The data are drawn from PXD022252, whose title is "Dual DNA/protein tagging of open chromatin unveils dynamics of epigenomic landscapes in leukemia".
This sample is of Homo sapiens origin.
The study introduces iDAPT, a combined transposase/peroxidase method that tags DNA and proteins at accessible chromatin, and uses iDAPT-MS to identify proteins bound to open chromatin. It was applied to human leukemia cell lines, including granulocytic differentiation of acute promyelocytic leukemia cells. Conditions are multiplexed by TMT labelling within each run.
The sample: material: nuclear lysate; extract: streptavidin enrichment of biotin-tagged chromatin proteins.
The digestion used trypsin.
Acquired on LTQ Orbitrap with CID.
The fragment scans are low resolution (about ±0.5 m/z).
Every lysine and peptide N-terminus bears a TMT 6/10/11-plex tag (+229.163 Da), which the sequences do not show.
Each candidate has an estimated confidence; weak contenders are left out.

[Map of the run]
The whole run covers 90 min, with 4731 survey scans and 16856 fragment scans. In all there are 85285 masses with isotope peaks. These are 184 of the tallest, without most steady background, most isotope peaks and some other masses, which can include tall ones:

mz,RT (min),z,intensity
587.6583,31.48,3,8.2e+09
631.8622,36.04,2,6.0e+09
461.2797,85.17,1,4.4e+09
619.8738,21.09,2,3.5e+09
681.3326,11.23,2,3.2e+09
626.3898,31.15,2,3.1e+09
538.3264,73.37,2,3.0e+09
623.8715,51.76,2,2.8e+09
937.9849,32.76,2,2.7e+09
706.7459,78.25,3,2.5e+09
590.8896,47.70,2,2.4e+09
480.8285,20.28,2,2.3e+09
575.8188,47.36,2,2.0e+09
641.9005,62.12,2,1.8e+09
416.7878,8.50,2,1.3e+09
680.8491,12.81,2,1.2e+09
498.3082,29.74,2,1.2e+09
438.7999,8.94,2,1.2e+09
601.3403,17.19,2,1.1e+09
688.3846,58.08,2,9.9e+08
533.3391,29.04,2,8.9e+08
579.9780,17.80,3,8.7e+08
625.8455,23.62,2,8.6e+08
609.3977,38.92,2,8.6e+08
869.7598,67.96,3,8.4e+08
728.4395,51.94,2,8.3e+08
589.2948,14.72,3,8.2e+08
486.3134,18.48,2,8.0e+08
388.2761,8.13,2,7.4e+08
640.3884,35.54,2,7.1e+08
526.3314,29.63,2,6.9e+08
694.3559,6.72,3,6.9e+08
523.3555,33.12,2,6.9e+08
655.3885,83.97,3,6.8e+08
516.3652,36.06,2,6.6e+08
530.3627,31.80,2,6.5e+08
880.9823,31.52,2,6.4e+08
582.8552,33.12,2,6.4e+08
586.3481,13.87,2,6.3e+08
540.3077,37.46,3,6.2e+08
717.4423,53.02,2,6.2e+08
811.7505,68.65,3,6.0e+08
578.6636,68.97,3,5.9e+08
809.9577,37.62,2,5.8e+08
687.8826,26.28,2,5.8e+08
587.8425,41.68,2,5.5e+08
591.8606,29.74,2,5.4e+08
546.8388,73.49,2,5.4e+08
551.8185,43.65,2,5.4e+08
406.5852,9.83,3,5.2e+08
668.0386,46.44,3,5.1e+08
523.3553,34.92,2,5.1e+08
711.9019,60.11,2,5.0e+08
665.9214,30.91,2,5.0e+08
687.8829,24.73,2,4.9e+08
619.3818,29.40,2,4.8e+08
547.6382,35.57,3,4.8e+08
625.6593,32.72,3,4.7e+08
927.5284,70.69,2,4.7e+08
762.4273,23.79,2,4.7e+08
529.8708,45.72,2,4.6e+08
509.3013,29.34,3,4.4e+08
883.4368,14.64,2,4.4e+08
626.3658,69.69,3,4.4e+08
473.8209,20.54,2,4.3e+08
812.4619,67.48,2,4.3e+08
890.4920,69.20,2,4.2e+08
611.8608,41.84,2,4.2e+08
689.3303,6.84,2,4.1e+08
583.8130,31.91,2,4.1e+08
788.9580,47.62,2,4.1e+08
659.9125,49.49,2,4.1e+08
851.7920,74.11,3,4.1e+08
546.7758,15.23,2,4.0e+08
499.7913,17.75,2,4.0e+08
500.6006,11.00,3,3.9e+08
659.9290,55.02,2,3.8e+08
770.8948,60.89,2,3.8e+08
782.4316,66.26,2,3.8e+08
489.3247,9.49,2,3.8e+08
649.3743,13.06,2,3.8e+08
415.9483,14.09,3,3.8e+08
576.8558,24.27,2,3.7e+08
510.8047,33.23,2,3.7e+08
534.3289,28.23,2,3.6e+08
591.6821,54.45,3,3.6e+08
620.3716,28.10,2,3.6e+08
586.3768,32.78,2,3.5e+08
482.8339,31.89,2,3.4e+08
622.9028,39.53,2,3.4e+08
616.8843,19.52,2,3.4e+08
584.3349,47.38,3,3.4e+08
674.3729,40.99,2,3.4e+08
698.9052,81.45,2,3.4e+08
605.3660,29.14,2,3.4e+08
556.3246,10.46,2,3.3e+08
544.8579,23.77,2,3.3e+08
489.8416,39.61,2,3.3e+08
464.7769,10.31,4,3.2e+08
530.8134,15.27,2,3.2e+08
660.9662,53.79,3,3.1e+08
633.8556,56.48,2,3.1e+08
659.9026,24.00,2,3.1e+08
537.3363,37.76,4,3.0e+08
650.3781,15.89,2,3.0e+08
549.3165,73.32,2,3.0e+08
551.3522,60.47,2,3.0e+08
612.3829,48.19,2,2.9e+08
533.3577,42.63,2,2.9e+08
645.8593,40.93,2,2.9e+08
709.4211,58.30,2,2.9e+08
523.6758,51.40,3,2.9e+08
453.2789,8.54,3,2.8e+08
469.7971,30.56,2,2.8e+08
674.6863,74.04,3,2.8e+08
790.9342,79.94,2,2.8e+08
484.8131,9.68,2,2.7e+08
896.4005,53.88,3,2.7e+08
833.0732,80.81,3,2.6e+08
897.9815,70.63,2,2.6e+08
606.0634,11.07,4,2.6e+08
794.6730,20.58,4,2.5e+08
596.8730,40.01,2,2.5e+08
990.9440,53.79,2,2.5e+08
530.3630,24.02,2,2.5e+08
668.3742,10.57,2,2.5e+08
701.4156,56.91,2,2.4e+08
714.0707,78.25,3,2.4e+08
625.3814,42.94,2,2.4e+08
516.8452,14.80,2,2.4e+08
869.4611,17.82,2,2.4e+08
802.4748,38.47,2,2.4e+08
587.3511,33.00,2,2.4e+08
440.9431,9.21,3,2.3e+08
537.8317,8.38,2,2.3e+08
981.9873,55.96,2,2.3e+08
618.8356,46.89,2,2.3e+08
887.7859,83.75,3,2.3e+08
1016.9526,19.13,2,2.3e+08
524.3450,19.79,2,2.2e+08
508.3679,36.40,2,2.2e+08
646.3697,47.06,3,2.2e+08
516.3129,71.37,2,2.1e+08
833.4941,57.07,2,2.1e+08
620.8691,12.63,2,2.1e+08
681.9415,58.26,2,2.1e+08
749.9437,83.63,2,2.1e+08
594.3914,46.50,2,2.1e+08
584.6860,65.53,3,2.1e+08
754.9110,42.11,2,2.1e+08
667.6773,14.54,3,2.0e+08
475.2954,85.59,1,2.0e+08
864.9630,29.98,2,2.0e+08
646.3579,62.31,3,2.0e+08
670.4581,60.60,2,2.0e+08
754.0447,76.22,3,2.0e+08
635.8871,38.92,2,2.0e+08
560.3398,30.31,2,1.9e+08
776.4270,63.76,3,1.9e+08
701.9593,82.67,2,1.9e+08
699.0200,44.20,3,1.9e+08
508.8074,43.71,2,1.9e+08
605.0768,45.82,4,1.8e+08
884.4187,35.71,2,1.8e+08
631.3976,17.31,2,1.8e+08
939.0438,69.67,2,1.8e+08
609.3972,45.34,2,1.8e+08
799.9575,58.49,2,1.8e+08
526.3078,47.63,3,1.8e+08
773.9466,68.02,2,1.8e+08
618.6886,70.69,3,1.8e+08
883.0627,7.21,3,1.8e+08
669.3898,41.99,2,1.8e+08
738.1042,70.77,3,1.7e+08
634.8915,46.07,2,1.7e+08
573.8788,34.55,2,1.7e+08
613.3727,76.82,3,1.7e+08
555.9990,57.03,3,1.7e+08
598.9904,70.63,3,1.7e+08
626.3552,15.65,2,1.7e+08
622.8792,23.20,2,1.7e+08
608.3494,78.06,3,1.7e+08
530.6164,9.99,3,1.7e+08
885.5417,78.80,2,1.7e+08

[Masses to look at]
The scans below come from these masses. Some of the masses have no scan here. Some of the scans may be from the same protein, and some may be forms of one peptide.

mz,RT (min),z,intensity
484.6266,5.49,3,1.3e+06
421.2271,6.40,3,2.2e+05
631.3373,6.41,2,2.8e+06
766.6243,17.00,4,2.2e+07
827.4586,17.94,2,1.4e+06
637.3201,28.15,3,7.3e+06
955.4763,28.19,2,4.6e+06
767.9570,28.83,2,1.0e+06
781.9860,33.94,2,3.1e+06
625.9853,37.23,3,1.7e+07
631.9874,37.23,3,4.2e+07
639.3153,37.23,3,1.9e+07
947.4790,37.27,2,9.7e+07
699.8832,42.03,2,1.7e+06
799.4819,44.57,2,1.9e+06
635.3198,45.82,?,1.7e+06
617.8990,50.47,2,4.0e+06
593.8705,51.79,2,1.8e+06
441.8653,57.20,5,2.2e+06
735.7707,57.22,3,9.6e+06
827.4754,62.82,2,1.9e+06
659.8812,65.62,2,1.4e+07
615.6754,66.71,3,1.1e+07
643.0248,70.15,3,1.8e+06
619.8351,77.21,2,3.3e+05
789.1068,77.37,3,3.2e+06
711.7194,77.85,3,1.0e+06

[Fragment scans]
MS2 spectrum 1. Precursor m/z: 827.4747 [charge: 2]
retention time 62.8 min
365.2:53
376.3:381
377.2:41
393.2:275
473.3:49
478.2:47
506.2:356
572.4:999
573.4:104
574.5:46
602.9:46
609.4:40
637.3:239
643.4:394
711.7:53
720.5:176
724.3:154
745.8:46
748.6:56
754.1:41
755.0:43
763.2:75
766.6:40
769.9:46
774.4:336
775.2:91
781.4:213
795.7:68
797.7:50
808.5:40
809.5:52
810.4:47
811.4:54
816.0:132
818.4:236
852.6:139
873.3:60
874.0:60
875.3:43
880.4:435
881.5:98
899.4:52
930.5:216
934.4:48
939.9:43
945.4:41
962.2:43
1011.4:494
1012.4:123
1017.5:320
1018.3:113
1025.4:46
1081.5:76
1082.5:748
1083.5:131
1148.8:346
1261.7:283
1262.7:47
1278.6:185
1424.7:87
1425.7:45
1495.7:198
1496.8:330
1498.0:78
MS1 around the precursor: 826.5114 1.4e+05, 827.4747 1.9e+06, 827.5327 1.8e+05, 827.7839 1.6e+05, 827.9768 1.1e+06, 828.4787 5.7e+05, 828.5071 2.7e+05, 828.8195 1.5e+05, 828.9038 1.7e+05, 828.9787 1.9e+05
Identified fragments: 365.2 = a1 | 376.3 = y1 | 377.2 = y1 M+1 | 393.2 = b1 | 478.2 = a2 | 506.2 = b2 | 572.4 = y3 | 573.4 = y3 M+1 | 609.4 = a3 | 637.3 = b3 | 643.4 = y4 | 724.3 = b4 | 774.4 = y5 | 781.4 = b5 | 818.4 = prec-H2O 2+ | 880.4 = b6 | 881.5 = b6 M+1 | 930.5 = y7 | 1011.4 = b7 | 1012.4 = b7 M+1 | 1017.5 = y8 | 1082.5 = b8 | 1083.5 = b8 M+1 | 1148.8 = y9 | 1261.7 = y10 | 1262.7 = y10 M+1 | 1278.6 = b10
Candidates, best first: {"YLMSGVMAPVK": "firm"}
Source protein: Non-lysosomal glucosylceramidase (GBA2, Q9HCG7)

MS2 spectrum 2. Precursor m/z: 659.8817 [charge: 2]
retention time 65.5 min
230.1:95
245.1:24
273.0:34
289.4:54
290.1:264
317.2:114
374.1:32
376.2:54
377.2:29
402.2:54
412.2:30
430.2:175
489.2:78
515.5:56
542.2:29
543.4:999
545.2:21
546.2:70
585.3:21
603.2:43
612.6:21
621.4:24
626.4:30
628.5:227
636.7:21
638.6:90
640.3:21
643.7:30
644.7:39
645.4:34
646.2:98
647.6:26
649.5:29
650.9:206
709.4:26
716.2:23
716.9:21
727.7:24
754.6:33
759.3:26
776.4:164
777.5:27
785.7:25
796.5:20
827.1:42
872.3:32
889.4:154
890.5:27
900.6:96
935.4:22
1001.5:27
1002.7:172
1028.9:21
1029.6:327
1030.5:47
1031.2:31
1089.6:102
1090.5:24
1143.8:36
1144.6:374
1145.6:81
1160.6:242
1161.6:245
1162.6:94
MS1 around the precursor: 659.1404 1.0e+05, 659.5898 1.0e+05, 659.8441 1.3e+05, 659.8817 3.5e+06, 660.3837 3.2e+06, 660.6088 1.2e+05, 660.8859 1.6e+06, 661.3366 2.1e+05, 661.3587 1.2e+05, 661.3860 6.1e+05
Identified fragments: 273.0 = y2-NH3 | 290.1 = y2 | 317.2 = b1 | 412.2 = b2-H2O | 430.2 = b2 | 543.4 = b3 | 628.5 = a4 | 638.6 = b4-H2O | 645.4 = y5-H2O | 646.2 = y5-NH3 | 650.9 = prec-H2O 2+ | 759.3 = y6-NH3 | 776.4 = y6 | 777.5 = y6 M+1 | 889.4 = y7 | 890.5 = y7 M+1 | 900.6 = b6 | 1002.7 = y8 | 1029.6 = b7 | 1030.5 = b7 M+1 | 1144.6 = b8 | 1145.6 = b8 M+1
Candidates, best first: {"SLLLPFEDR": "firm"}
Source protein: Bromodomain and PHD finger-containing protein 3 (BRPF3, Q9ULD4)

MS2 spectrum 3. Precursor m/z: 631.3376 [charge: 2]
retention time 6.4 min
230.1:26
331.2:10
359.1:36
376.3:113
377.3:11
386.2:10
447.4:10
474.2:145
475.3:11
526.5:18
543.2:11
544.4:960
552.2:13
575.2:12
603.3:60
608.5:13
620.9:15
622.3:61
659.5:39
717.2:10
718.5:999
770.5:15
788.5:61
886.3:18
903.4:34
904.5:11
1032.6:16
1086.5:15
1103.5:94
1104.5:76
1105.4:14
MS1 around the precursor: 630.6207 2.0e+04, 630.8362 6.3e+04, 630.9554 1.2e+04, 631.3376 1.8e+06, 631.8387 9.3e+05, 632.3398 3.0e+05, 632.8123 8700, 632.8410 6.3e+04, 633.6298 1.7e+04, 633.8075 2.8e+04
Identified fragments: 359.1 = b1 | 376.3 = y1 | 377.3 = y1 M+1 | 474.2 = b2 | 475.3 = b2 M+1 | 544.4 = y3 | 603.3 = b3 | 622.3 = prec-H2O 2+ | 659.5 = y4 | 718.5 = b4 | 788.5 = y5 | 903.4 = y6 | 904.5 = y6 M+1
Candidates, best first: {"EDEDPAK": "firm"}
Source protein: SWI/SNF complex subunit SMARCC1 (SMARCC1, Q92922)

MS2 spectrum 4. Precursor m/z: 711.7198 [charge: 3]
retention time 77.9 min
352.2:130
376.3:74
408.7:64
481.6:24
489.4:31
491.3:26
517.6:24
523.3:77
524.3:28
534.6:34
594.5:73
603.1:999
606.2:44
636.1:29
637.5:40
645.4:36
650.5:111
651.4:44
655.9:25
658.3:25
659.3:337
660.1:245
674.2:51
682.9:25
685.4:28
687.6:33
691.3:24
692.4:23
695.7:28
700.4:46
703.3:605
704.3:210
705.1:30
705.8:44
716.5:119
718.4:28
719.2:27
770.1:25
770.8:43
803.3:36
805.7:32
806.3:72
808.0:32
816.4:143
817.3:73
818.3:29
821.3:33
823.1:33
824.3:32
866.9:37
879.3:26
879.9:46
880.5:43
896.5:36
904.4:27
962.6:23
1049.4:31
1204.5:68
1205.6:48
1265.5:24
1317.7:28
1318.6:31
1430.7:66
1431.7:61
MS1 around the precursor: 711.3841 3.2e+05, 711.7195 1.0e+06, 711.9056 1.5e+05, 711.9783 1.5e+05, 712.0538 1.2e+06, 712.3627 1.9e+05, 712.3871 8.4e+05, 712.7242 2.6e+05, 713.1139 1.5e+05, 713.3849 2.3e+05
Identified fragments: 352.2 = y4 2+ | 376.3 = y1 | 491.3 = y2 | 603.1 = b9 2+ | 606.2 = y3 | 650.5 = b10-H2O 2+ or y10 2+ | 659.3 = b10 2+ | 685.4 = y4-H2O | 703.3 = y4 | 704.3 = y4 M+1 | 718.4 = b4 | 816.4 = y5 | 817.3 = y5 M+1 | 821.3 = y13 2+ | 1204.5 = b9 | 1205.6 = b9 M+1 | 1317.7 = b10 | 1430.7 = b11 | 1431.7 = b11 M+1
Candidates, best first: {"DFLLDEANGLLPDDK": "firm"}
Source protein: Speckle-type POZ protein-like (SPOPL, Q6IQ16) (or a close relative)

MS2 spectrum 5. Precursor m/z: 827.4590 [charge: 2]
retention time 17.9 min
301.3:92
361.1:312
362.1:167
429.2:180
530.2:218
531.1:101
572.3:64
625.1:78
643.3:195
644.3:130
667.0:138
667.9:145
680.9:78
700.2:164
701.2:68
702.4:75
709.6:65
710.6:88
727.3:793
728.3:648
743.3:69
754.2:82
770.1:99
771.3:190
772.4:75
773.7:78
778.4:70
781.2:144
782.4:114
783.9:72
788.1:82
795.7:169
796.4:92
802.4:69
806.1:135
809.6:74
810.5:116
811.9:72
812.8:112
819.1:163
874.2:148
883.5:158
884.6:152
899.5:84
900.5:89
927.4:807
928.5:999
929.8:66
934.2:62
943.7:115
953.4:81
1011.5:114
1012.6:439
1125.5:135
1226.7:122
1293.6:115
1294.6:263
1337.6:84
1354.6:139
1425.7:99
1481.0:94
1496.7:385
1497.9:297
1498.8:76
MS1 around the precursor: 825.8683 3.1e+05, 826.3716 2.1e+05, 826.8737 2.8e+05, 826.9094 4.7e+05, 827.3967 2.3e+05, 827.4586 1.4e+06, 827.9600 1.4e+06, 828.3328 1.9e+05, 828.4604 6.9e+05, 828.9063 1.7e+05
Identified fragments: 301.3 = b1 | 361.1 = y3 | 429.2 = b2 | 530.2 = b3 | 531.1 = b3 M+1 | 643.3 = b4 | 727.3 = y7 | 743.3 = a6 | 754.2 = b6-NH3 | 771.3 = b6 | 772.4 = b6 M+1 | 810.5 = b7-H2O | 883.5 = y9 | 899.5 = a8 | 927.4 = b8 | 1011.5 = y11 | 1293.6 = b12
Candidates, best first: {"AQTLGAGVPPGDSVR": "firm"}
Source protein: Isoform PML-2 of Protein PML (PML, P29590-8) (or a close relative)

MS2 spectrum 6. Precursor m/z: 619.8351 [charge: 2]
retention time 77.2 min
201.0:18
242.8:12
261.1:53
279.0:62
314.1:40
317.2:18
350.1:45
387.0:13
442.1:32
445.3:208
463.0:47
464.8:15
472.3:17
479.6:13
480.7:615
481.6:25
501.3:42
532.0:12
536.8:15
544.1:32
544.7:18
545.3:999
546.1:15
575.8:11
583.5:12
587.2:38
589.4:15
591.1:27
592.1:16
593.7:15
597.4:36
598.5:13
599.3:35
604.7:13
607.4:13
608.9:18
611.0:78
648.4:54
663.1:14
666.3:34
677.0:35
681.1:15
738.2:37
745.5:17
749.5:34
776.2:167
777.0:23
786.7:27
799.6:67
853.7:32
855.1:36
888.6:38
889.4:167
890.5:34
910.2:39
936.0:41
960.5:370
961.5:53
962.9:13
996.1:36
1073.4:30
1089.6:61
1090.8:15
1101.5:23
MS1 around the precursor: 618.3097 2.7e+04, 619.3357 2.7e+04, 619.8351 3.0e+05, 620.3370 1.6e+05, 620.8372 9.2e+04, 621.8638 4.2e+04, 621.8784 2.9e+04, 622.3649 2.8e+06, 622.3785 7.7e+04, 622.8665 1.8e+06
Identified fragments: 261.1 = y2-H2O | 279.0 = y2 | 350.1 = y3 | 445.3 = y4-H2O or b6 2+ | 501.3 = b3 | 591.1 = y5 | 648.4 = b4 | 738.2 = y6 | 776.2 = b5 | 889.4 = b6 | 890.5 = b6 M+1 | 960.5 = b7 | 961.5 = b7 M+1 | 1089.6 = b8
Candidates, best first: {"SALFQLAEM": "firm"}
Source protein: HMG box transcription factor BBX (BBX, Q8WY36)

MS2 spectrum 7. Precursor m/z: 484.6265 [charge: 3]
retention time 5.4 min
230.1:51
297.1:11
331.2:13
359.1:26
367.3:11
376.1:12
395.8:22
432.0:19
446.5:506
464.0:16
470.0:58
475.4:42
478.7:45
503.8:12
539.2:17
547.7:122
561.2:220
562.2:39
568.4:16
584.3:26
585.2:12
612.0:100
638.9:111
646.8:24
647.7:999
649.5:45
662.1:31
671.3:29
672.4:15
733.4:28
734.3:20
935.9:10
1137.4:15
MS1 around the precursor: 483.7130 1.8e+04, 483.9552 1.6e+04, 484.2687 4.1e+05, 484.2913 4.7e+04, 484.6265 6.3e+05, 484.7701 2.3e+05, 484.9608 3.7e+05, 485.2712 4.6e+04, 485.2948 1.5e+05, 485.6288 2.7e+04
Identified fragments: 395.8 = y3 2+ | 446.5 = y4 2+ | 478.7 = prec-H2O 3+ | 547.7 = y6 2+ | 561.2 = b3 | 562.2 = b3 M+1 | 662.1 = b4 | 733.4 = y2
Candidates, best first: {"ESDTGKK": "firm"}
Source protein: SWI/SNF complex subunit SMARCC1 (SMARCC1, Q92922)

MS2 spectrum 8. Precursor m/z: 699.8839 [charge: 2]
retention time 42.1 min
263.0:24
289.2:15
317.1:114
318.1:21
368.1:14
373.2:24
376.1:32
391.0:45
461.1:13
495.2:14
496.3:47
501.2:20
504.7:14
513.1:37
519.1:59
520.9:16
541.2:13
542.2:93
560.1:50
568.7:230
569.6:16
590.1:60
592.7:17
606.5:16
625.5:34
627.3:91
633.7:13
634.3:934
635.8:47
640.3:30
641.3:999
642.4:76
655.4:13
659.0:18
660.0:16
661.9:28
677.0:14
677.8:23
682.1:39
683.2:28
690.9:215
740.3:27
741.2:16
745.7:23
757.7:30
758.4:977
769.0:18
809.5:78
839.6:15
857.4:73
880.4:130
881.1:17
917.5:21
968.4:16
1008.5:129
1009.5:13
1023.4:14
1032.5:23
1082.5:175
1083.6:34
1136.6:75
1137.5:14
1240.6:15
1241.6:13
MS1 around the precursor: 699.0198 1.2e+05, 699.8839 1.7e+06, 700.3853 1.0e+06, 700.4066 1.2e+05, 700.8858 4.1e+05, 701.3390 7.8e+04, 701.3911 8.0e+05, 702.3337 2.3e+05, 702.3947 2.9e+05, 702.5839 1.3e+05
Identified fragments: 263.0 = y2 | 317.1 = b1 | 373.2 = y3-H2O | 391.0 = y3 | 519.1 = y4 | 542.2 = b3 | 590.1 = y5 | 641.3 = b4 | 642.4 = b4 M+1 | 690.9 = prec-H2O 2+ | 740.3 = y7-H2O | 758.4 = y7 | 809.5 = b6 | 857.4 = y8 | 880.4 = b7 | 1008.5 = b8 | 1009.5 = b8 M+1 | 1082.5 = y10 | 1083.6 = y10 M+1 | 1136.6 = b9 | 1137.5 = b9 M+1
Candidates, best first: {"SPQVPAAQQML": "firm"}
Source protein: SWI/SNF complex subunit SMARCC1 (SMARCC1, Q92922)

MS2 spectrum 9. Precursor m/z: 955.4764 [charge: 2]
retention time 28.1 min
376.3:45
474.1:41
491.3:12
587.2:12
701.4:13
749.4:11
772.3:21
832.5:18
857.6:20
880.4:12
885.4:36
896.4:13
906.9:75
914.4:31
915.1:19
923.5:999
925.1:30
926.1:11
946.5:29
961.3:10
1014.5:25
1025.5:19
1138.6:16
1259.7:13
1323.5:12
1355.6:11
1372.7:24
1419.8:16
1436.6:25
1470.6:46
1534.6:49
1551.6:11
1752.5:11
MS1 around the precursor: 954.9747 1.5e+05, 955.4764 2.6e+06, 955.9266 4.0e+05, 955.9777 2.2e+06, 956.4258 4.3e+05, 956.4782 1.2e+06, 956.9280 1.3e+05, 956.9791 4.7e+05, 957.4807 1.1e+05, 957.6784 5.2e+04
Identified fragments: 376.3 = y1 | 474.1 = b2 | 491.3 = y2 | 701.4 = b4 | 749.4 = y4 | 772.3 = b5 | 857.6 = a6 | 885.4 = b6 | 896.4 = y5 | 946.5 = prec-H2O 2+ | 1014.5 = b7 | 1436.6 = y10 | 1534.6 = b11
Candidates, best first: {"EDINAIEM(ox)EEDK": "firm"}
Source protein: RNA-binding protein 25 (RBM25, P49756)

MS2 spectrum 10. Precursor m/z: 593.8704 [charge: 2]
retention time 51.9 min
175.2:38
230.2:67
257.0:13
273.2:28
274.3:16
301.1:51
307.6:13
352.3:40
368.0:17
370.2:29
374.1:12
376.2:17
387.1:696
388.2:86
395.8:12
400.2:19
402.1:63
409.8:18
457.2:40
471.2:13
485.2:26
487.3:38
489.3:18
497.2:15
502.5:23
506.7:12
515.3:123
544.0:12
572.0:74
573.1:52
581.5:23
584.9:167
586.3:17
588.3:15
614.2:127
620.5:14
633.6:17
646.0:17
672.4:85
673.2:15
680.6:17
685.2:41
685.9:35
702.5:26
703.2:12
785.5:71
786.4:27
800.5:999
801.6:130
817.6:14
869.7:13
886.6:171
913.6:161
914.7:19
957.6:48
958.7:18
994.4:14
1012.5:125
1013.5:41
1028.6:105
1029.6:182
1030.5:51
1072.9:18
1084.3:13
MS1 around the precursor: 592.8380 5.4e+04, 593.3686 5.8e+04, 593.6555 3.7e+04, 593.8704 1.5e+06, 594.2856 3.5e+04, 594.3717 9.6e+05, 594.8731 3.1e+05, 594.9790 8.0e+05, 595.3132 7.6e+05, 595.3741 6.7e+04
Identified fragments: 175.2 = y1 | 273.2 = a1 | 301.1 = b1 | 370.2 = y3-NH3 | 387.1 = y3 | 388.2 = y3 M+1 | 402.1 = b2 | 485.2 = y4-NH3 | 487.3 = a3 | 515.3 = b3 | 584.9 = prec-H2O 2+ | 614.2 = b4 | 672.4 = y6 | 685.2 = b5 | 785.5 = y7 | 786.4 = y7 M+1 | 800.5 = b6 | 801.6 = b6 M+1 | 886.6 = y8 | 913.6 = b7 | 914.7 = b7 M+1 | 1012.5 = b8 | 1013.5 = b8 M+1
Candidates, best first: {"ATLVADLVR": "firm"}
Source protein: Codanin-1 (CDAN1, Q8IWY9)

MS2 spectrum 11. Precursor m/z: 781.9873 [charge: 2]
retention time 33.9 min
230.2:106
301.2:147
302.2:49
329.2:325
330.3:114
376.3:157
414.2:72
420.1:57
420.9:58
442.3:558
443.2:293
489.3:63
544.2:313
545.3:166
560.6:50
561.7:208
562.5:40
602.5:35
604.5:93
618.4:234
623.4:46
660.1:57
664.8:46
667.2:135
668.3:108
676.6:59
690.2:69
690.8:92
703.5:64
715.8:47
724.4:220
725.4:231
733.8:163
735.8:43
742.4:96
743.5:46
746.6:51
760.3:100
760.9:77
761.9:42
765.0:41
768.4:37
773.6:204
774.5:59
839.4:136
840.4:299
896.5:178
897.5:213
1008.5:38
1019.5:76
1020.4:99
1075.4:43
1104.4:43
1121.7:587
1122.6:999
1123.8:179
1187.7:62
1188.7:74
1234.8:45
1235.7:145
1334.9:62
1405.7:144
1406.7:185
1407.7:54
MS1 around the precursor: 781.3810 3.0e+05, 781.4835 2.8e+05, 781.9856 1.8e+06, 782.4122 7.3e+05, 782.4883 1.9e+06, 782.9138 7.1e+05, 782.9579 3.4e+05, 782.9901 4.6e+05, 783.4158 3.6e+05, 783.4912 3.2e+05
Identified fragments: 301.2 = a1 | 329.2 = b1 | 376.3 = y1 | 414.2 = a2 | 442.3 = b2 | 544.2 = y3 | 724.4 = b5 | 725.4 = y5-NH3 | 742.4 = y5 | 743.5 = y5 M+1 | 839.4 = y6 | 896.5 = y7 | 1019.5 = b8 | 1121.7 = y9 | 1187.7 = b10 | 1234.8 = y10
Candidates, best first: {"VLPQGPPTPAK": "firm"}
Source protein: Codanin-1 (CDAN1, Q8IWY9)

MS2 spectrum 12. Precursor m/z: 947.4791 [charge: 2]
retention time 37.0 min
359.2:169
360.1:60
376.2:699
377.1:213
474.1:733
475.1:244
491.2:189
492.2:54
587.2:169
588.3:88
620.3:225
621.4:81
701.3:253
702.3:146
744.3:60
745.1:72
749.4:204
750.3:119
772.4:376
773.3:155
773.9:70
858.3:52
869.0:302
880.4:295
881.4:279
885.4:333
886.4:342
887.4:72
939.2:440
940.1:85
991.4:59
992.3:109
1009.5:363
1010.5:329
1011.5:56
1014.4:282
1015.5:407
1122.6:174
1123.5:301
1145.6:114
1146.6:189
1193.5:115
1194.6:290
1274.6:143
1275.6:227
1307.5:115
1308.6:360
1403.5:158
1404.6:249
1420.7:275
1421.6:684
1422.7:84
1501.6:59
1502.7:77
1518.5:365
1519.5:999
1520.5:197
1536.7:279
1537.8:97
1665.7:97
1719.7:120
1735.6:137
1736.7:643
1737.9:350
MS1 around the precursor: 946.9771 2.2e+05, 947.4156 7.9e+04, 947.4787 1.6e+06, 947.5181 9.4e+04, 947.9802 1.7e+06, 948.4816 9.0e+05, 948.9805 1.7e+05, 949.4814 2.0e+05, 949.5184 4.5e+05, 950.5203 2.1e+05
Against scan 9, the neutral mass is about 15.99 Da lighter. Shared peaks include scan 9's b2, b4, b5, b6, b7, y1, y2 and y4. Shifted by that mass: scan 9's b11 to 1518.5, y5 to 880.4, y10 to 1420.7.
Identified fragments: 359.2 = b1 | 360.1 = b1 M+1 | 376.2 = y1 | 377.1 = y1 M+1 | 474.1 = b2 | 475.1 = b2 M+1 | 491.2 = y2 | 492.2 = y2 M+1 | 587.2 = b3 | 588.3 = b3 M+1 | 620.3 = y3 | 621.4 = y3 M+1 | 701.3 = b4 | 702.3 = b4 M+1 | 744.3 = a5 | 749.4 = y4 | 750.3 = y4 M+1 | 772.4 = b5 | 773.3 = b5 M+1 | 880.4 = y5 | 885.4 = b6 | 991.4 = y6-H2O | 992.3 = y6-NH3 | 1009.5 = y6 | 1014.4 = b7 | 1122.6 = y7 | 1145.6 = b8 | 1193.5 = y8 | 1274.6 = b9 | 1307.5 = y9 | 1403.5 = b10 | 1420.7 = y10 | 1501.6 = b11-NH3 | 1518.5 = b11
Candidates, best first: {"EDINAIEMEEDK": "firm"}
Source protein: RNA-binding protein 25 (RBM25, P49756)

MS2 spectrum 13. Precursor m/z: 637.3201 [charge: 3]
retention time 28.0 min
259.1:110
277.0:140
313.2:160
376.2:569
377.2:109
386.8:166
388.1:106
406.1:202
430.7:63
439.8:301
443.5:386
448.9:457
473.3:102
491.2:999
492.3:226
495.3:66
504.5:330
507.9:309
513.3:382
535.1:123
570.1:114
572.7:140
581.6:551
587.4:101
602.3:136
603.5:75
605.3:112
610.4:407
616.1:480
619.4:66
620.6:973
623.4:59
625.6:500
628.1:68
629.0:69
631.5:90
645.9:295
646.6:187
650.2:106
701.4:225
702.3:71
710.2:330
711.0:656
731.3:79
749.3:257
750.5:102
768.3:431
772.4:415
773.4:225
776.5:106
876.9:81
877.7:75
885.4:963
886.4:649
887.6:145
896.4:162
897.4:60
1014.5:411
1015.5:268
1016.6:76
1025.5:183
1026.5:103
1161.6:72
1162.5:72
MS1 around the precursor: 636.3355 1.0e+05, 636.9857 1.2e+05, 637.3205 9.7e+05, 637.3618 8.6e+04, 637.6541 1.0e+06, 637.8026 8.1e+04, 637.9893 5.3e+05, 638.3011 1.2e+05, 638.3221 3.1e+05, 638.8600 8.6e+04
Same neutral mass as scan 9, at another charge and at about the same time. The peaks in common include scan 9's b5, b6, b7, y1, y2, y4 and y5.
Identified fragments: 376.2 = y1 | 377.2 = y1 M+1 | 386.8 = b5 2+ | 443.5 = b6 2+ | 448.9 = y5 2+ | 473.3 = y2-H2O | 491.2 = y2 | 492.3 = y2 M+1 | 507.9 = b7 2+ | 513.3 = y6 2+ | 570.1 = y7 2+ | 581.6 = b8 2+ | 587.4 = b3 | 602.3 = y3-H2O | 605.3 = y8 2+ | 631.5 = prec-H2O 3+ | 645.9 = b9 2+ | 701.4 = b10-H2O 2+ or b4 | 710.2 = b10 2+ | 731.3 = y4-H2O | 749.3 = y4 | 750.5 = y4 M+1 | 768.3 = b11 2+ | 772.4 = b5 | 773.4 = b5 M+1 | 776.5 = y11 2+ | 885.4 = b6 | 886.4 = b6 M+1 | 896.4 = y5 | 897.4 = y5 M+1 | 1014.5 = b7 | 1015.5 = b7 M+1 | 1025.5 = y6 | 1026.5 = y6 M+1 | 1161.6 = b8
Candidates, best first: {"EDINAIEM(ox)EEDK": "firm"}
Source protein: RNA-binding protein 25 (RBM25, P49756)

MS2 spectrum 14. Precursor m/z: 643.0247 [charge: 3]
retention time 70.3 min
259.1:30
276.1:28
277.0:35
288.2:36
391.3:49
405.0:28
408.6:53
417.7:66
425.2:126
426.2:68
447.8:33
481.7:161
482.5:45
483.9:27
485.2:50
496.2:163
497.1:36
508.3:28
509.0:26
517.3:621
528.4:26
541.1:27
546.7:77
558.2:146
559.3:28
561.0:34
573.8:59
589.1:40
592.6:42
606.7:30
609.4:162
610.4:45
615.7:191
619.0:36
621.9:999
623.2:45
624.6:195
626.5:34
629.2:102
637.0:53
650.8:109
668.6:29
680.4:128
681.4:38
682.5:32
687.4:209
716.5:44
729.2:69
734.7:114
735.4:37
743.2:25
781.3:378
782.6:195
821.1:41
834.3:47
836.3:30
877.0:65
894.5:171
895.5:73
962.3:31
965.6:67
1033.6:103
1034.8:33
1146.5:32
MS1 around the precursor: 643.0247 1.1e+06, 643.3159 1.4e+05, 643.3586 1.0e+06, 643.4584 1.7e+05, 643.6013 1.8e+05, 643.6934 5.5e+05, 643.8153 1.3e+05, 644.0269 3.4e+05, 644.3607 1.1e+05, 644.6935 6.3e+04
Identified fragments: 288.2 = y2 | 391.3 = y7 2+ | 425.2 = y3 | 447.8 = y8 2+ | 481.7 = b6 2+ | 496.2 = y4 | 497.1 = y4 M+1 | 517.3 = b7 2+ | 558.2 = b3 | 559.3 = b3 M+1 | 573.8 = b8 2+ | 609.4 = y5 | 610.4 = y5 M+1 | 624.6 = b9 2+ | 650.8 = b10-H2O 2+ | 680.4 = y6 | 681.4 = y6 M+1 | 687.4 = b4 | 781.3 = y7 | 834.3 = b5 | 877.0 = b14 2+ | 894.5 = y8 | 895.5 = y8 M+1 | 965.6 = y9 | 1033.6 = b7 | 1146.5 = b8
Candidates, best first: {"NTIEM(ox)QAITALAHLR": "firm"}
Source protein: GTP-binding protein 4 (GTPBP4, Q9BZE4)

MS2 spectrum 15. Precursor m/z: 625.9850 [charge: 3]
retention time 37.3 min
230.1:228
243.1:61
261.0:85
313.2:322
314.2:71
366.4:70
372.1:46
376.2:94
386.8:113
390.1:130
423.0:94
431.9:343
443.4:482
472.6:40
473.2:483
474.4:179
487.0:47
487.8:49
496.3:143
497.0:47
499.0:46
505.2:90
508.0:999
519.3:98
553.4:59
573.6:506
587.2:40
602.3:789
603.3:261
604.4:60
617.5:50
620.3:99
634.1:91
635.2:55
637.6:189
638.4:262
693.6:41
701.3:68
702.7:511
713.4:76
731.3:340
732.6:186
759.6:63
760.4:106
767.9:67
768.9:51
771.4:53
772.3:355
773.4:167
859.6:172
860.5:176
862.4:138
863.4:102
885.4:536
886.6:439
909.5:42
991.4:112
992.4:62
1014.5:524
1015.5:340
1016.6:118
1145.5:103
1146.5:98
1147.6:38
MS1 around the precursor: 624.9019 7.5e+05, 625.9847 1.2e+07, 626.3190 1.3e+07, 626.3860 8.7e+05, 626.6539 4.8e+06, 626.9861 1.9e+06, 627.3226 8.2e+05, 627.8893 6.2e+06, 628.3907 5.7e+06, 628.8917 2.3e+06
Against scan 12, the neutral mass is about 18.01 Da lighter. Shared peaks include scan 12's b3, b4, b5, b6, b7, b8 and y1. Moved by the same mass: scan 12's y2 to 473.2, y3 to 602.3, y4 to 731.3, y5 to 862.4, y6 to 991.4.
Identified fragments: 376.2 = y1 | 386.8 = b5 2+ | 431.9 = y5 2+ | 443.4 = b6 2+ | 473.2 = y2 | 496.3 = y6 2+ | 508.0 = b7 2+ | 573.6 = b8 2+ | 587.2 = b3 | 602.3 = y3 | 603.3 = y3 M+1 | 620.3 = prec-H2O 3+ | 637.6 = b9 2+ | 701.3 = b4 | 702.7 = b10 2+ | 713.4 = y4-H2O | 731.3 = y4 | 759.6 = y11 2+ | 772.3 = b5 | 773.4 = b5 M+1 | 862.4 = y5 | 885.4 = b6 | 991.4 = y6 | 992.4 = y6 M+1 | 1014.5 = b7 | 1015.5 = b7 M+1 | 1145.5 = b8
Candidates, best first: {"EDINAIEMEED(-h2o)K": "good"}
Source protein: RNA-binding protein 25 (RBM25, P49756)

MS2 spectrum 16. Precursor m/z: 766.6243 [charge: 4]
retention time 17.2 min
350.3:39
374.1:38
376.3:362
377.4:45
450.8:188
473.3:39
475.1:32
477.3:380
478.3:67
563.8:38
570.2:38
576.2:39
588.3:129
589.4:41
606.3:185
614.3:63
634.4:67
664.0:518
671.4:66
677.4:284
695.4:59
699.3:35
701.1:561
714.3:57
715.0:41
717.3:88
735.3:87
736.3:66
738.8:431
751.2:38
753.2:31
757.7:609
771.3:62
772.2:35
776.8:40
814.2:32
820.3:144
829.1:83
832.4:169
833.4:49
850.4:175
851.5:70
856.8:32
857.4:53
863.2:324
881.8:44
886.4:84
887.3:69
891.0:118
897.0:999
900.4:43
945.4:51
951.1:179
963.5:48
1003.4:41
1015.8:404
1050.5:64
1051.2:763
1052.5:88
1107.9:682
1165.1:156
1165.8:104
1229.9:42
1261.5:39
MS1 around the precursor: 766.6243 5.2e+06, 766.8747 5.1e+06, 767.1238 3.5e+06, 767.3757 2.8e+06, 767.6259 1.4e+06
Identified fragments: 376.3 = y1 | 377.4 = y1 M+1 | 450.8 = b7 2+ | 477.3 = y2 | 478.3 = y2 M+1 | 563.8 = b9 2+ | 588.3 = y3-H2O | 606.3 = y3 | 614.3 = b10 2+ | 664.0 = b11 2+ | 714.3 = b12 2+ | 717.3 = y4-H2O | 735.3 = y4 | 771.3 = b13 2+ | 829.1 = b14 2+ | 832.4 = y5-H2O | 850.4 = y5 | 851.5 = y5 M+1 | 886.4 = b15 2+ | 900.4 = b7 | 945.4 = y6-H2O | 951.1 = b16 2+ | 963.5 = y6 | 1015.8 = b17 2+ | 1051.2 = b18 2+ | 1107.9 = b19 2+ | 1165.1 = b20 2+
Candidates, best first: {"ASNGNARPETVTNDDEEALDEETK": "firm"}
Source protein: RNA-binding protein 25 (RBM25, P49756)

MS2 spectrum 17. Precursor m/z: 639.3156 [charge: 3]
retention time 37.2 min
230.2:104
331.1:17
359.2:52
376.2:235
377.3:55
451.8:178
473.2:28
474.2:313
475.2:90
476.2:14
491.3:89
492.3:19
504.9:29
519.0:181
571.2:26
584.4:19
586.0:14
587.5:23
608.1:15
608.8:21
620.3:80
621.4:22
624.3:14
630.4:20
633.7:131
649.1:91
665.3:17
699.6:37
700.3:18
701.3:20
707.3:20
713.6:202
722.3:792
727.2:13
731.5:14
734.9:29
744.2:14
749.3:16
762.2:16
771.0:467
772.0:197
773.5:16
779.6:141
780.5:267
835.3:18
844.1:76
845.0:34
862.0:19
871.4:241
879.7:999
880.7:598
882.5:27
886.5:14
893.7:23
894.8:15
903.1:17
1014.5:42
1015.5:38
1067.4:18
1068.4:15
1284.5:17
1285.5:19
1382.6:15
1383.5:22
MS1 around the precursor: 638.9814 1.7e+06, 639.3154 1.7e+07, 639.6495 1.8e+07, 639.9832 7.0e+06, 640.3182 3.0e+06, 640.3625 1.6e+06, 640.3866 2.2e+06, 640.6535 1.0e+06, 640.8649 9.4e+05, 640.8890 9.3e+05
Relative to scan 12, the neutral mass is about 21.98 Da heavier. The peaks in common include scan 12's b1, b2, b4, y1, y2 and y3.
Identified fragments: 359.2 = b1 | 376.2 = y1 | 377.3 = y1 M+1 | 473.2 = y2-H2O | 474.2 = b2 | 475.2 = b2 M+1 | 491.3 = y2 | 492.3 = y2 M+1 | 519.0 = b7 2+ | 608.8 = y8 2+ | 620.3 = y3 | 621.4 = y3 M+1 | 649.1 = b9 2+ | 701.3 = b4 | 713.6 = b10 2+ | 722.3 = y10 2+ | 771.0 = b11 2+ | 779.6 = y11 2+
Candidates, best first: {"EDINAIEMEEDK plus a sodium ion in place of a proton (+21.982 Da), site not determined": "good"}
Source protein: RNA-binding protein 25 (RBM25, P49756)

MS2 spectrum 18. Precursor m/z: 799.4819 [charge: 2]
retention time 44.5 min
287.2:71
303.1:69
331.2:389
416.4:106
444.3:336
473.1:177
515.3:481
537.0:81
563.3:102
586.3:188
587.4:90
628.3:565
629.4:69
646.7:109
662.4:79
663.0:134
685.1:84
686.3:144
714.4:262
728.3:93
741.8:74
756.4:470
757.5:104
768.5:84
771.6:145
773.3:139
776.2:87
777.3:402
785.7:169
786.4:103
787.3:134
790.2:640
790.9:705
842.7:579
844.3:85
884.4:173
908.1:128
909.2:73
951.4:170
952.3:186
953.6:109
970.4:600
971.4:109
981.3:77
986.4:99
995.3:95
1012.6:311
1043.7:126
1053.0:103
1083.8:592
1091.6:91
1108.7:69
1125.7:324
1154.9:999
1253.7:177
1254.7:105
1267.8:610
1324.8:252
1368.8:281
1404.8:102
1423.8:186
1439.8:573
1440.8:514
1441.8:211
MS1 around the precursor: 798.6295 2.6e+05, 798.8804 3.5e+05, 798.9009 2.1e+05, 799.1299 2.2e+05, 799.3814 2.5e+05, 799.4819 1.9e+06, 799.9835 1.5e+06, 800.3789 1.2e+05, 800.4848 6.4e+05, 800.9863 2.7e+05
Identified fragments: 303.1 = a1 | 331.2 = b1 | 416.4 = a2 | 444.3 = b2 | 473.1 = y4 | 515.3 = b3 | 586.3 = y5 | 587.4 = y5 M+1 | 628.3 = b4 | 629.4 = b4 M+1 | 714.4 = y6 | 756.4 = b5 | 757.5 = b5 M+1 | 790.9 = prec-H2O 2+ | 842.7 = y7 | 884.4 = b6 | 953.6 = y8-NH3 | 970.4 = y8 | 971.4 = y8 M+1 | 1012.6 = b7 | 1083.8 = y9 | 1108.7 = b8-NH3 | 1125.7 = b8 | 1154.9 = y10 | 1253.7 = b9 | 1254.7 = b9 M+1 | 1267.8 = y11 | 1324.8 = b10 | 1423.8 = b11
Candidates, best first: {"TLALQQQLQAVR": "firm"}
Source protein: SWI/SNF-related matrix-associated actin-dependent regulator of chromatin subfamily E member 1-related (HMG20B, Q9P0W2)

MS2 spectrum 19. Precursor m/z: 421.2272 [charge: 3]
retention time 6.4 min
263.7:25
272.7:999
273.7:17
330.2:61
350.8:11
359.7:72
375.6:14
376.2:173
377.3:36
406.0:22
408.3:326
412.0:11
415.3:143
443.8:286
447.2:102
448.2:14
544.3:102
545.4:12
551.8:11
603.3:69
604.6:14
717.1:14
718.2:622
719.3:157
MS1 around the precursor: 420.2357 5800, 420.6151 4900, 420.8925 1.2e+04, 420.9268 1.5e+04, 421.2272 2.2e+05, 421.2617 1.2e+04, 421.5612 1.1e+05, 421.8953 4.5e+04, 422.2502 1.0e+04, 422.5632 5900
The same neutral mass as scan 3, at another charge and at about the same time. The peaks in common include scan 3's b3, b4, y1 and y3.
Identified fragments: 272.7 = y3 2+ | 330.2 = y4 2+ | 359.7 = b4 2+ | 376.2 = y1 | 377.3 = y1 M+1 | 408.3 = b5 2+ | 415.3 = prec-H2O 3+ | 443.8 = b6 2+ | 447.2 = y2 | 448.2 = y2 M+1 | 544.3 = y3 | 545.4 = y3 M+1 | 603.3 = b3 | 718.2 = b4 | 719.3 = b4 M+1
Candidates, best first: {"EDEDPAK": "good"}
Source protein: SWI/SNF complex subunit SMARCC1 (SMARCC1, Q92922)

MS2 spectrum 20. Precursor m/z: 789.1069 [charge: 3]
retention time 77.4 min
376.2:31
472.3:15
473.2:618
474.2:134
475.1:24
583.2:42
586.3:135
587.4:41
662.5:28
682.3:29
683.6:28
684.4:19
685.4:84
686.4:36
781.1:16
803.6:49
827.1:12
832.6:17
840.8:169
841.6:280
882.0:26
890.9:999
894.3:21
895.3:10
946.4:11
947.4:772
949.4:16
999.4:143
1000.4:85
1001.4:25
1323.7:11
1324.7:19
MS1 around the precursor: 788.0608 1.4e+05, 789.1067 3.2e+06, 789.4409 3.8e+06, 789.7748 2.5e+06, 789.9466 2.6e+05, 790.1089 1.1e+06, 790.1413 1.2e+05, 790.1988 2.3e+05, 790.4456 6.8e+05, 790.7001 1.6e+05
Identified fragments: 376.2 = y1 | 473.2 = y2 | 474.2 = y2 M+1 | 586.3 = y3 | 587.4 = y3 M+1 | 662.5 = b10 2+ | 685.4 = y4 | 686.4 = y4 M+1 | 840.8 = b13 2+ | 890.9 = b14 2+ | 947.4 = b15 2+ | 999.4 = b7 | 1000.4 = b7 M+1 | 1323.7 = b10
Candidates, best first: {"MEDPTPVPNIEEVVLPK": "firm"}
Source protein: SWI/SNF complex subunit SMARCC1 (SMARCC1, Q92922)

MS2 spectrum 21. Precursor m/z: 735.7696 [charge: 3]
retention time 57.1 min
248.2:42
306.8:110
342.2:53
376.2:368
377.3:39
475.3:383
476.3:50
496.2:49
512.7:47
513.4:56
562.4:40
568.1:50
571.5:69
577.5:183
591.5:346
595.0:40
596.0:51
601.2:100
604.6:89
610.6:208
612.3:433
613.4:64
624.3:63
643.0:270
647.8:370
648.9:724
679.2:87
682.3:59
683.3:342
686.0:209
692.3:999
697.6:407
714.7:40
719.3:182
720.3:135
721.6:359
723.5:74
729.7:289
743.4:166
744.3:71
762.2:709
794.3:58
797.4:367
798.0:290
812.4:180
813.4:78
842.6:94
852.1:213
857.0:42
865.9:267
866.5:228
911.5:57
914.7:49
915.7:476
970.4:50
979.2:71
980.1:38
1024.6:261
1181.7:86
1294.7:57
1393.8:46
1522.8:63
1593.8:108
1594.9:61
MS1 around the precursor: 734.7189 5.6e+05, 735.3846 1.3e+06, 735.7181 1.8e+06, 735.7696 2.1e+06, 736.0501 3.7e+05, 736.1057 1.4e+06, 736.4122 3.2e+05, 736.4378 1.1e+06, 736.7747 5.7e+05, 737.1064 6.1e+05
Identified fragments: 306.8 = y3 2+ | 376.2 = y1 | 377.3 = y1 M+1 | 475.3 = y2 | 476.3 = y2 M+1 | 512.7 = y7 2+ | 577.5 = y8 2+ | 591.5 = b8 2+ | 610.6 = b14 3+ | 612.3 = y3 | 613.4 = y3 M+1 | 647.8 = b9 2+ | 682.3 = y10 2+ | 683.3 = y4 | 697.6 = b10 2+ | 729.7 = prec-H2O 3+ | 743.4 = b4 | 744.3 = b4 M+1 | 762.2 = b11 2+ | 797.4 = b12 2+ | 812.4 = y5 | 813.4 = y5 M+1 | 842.6 = b5 | 852.1 = y13-H2O 2+ | 857.0 = b13-H2O 2+ | 865.9 = b13 2+ | 911.5 = y6 | 915.7 = b14 2+ | 1024.6 = y7 | 1181.7 = b8 | 1294.7 = b9 | 1393.8 = b10 | 1522.8 = b11 | 1593.8 = b12 | 1594.9 = b12 M+1
Candidates, best first: {"VREEVPLELVEAHVK": "firm"}
Source protein: SWI/SNF complex subunit SMARCC1 (SMARCC1, Q92922)

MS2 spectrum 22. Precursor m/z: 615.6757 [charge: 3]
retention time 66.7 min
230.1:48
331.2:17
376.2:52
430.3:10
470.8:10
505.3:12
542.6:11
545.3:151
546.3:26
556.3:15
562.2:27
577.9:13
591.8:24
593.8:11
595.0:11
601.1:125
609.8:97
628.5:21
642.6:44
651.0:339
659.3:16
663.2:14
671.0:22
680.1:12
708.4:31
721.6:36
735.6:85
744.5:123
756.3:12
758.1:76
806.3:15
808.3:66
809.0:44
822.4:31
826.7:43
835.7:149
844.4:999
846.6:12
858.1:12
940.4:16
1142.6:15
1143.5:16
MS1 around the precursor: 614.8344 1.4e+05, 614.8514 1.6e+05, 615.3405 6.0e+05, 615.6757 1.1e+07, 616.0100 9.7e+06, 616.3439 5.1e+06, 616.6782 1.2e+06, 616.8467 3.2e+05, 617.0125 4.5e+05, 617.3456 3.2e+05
Identified fragments: none made
Candidates, best first: unassigned

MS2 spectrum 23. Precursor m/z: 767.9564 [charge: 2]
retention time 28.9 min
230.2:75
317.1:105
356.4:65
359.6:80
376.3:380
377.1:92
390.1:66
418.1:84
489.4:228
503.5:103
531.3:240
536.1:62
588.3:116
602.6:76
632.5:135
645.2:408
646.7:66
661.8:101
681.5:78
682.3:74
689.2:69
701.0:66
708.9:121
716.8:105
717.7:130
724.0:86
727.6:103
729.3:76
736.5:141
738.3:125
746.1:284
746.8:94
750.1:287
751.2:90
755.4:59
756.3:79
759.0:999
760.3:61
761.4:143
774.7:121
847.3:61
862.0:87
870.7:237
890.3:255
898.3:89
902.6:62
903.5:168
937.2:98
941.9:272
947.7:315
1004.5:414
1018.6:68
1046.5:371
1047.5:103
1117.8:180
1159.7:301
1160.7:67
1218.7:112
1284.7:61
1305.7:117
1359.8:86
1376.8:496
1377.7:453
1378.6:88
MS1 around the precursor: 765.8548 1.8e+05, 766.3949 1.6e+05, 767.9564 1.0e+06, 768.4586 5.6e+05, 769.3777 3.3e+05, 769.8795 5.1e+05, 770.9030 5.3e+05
Identified fragments: 317.1 = b1 | 376.3 = y1 | 390.1 = a2 | 418.1 = b2 | 489.4 = y2 | 503.5 = a3 | 531.3 = b3 | 588.3 = y3 | 632.5 = b4 | 645.2 = y4 | 759.0 = prec-H2O 2+ | 761.4 = b5 | 774.7 = y5 | 890.3 = b6 | 903.5 = y6 | 947.7 = b7 | 1004.5 = y7 | 1018.6 = a8 | 1046.5 = b8 | 1047.5 = b8 M+1 | 1117.8 = y8 | 1159.7 = b9 | 1160.7 = b9 M+1 | 1218.7 = y9
Candidates, best first: {"STLTEEGVIK": "firm"}
Source protein: GTP-binding protein 4 (GTPBP4, Q9BZE4)

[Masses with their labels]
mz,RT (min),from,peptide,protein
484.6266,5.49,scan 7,ESDTGKK,SMARCC1
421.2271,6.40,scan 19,EDEDPAK,SMARCC1
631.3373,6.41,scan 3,EDEDPAK,SMARCC1
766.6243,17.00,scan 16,ASNGNARPETVTNDDEEALDEETK,RBM25
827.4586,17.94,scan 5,AQTLGAGVPPGDSVR,PML (or a close relative)
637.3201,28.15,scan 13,EDINAIEM(ox)EEDK,RBM25
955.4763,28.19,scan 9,EDINAIEM(ox)EEDK,RBM25
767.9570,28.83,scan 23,STLTEEGVIK,GTPBP4
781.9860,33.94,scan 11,VLPQGPPTPAK,CDAN1
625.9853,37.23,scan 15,EDINAIEMEED(-h2o)K,RBM25
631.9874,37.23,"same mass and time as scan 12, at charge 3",EDINAIEMEEDK,RBM25
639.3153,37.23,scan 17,"EDINAIEMEEDK and a sodium ion in place of a proton (+21.982 Da), position not fixed by the fragments",RBM25
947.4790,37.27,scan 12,EDINAIEMEEDK,RBM25
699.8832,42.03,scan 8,SPQVPAAQQML,SMARCC1
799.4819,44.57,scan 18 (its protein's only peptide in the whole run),TLALQQQLQAVR,HMG20B (rests on one peptide)
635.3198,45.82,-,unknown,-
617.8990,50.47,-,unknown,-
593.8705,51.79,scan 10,ATLVADLVR,CDAN1
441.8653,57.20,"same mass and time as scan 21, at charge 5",VREEVPLELVEAHVK,SMARCC1
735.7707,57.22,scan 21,VREEVPLELVEAHVK,SMARCC1
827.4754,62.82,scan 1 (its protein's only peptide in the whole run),YLMSGVMAPVK,GBA2 (rests on one peptide)
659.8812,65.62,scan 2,SLLLPFEDR,BRPF3
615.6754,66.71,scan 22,unknown,-
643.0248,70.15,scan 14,NTIEM(ox)QAITALAHLR,GTPBP4
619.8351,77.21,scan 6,SALFQLAEM,BBX
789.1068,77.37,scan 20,MEDPTPVPNIEEVVLPK,SMARCC1
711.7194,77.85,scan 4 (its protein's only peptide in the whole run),DFLLDEANGLLPDDK,SPOPL (or a close relative) (rests on one peptide)

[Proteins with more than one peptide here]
- Scans 3, 7, 8, 19, 20 and 21: 5 peptides of SWI/SNF complex subunit SMARCC1 (SMARCC1, Q92922). These scans cover residues 371-387, 422-428, 573-583, 725-739 and 849-855 of its 1105 residues.
- Scans 9, 12, 13, 15, 16 and 17: 2 peptides of RNA-binding protein 25 (RBM25, P49756). These scans cover residues 178-201 and 262-273 of its 843 residues.
- Scans 10 and 11: 2 peptides of Codanin-1 (CDAN1, Q8IWY9). These scans cover residues 64-74 and 883-891 of its 1227 residues.
- Scans 14 and 23: 2 peptides of GTP-binding protein 4 (GTPBP4, Q9BZE4). These scans cover residues 234-248 and 321-330 of its 634 residues.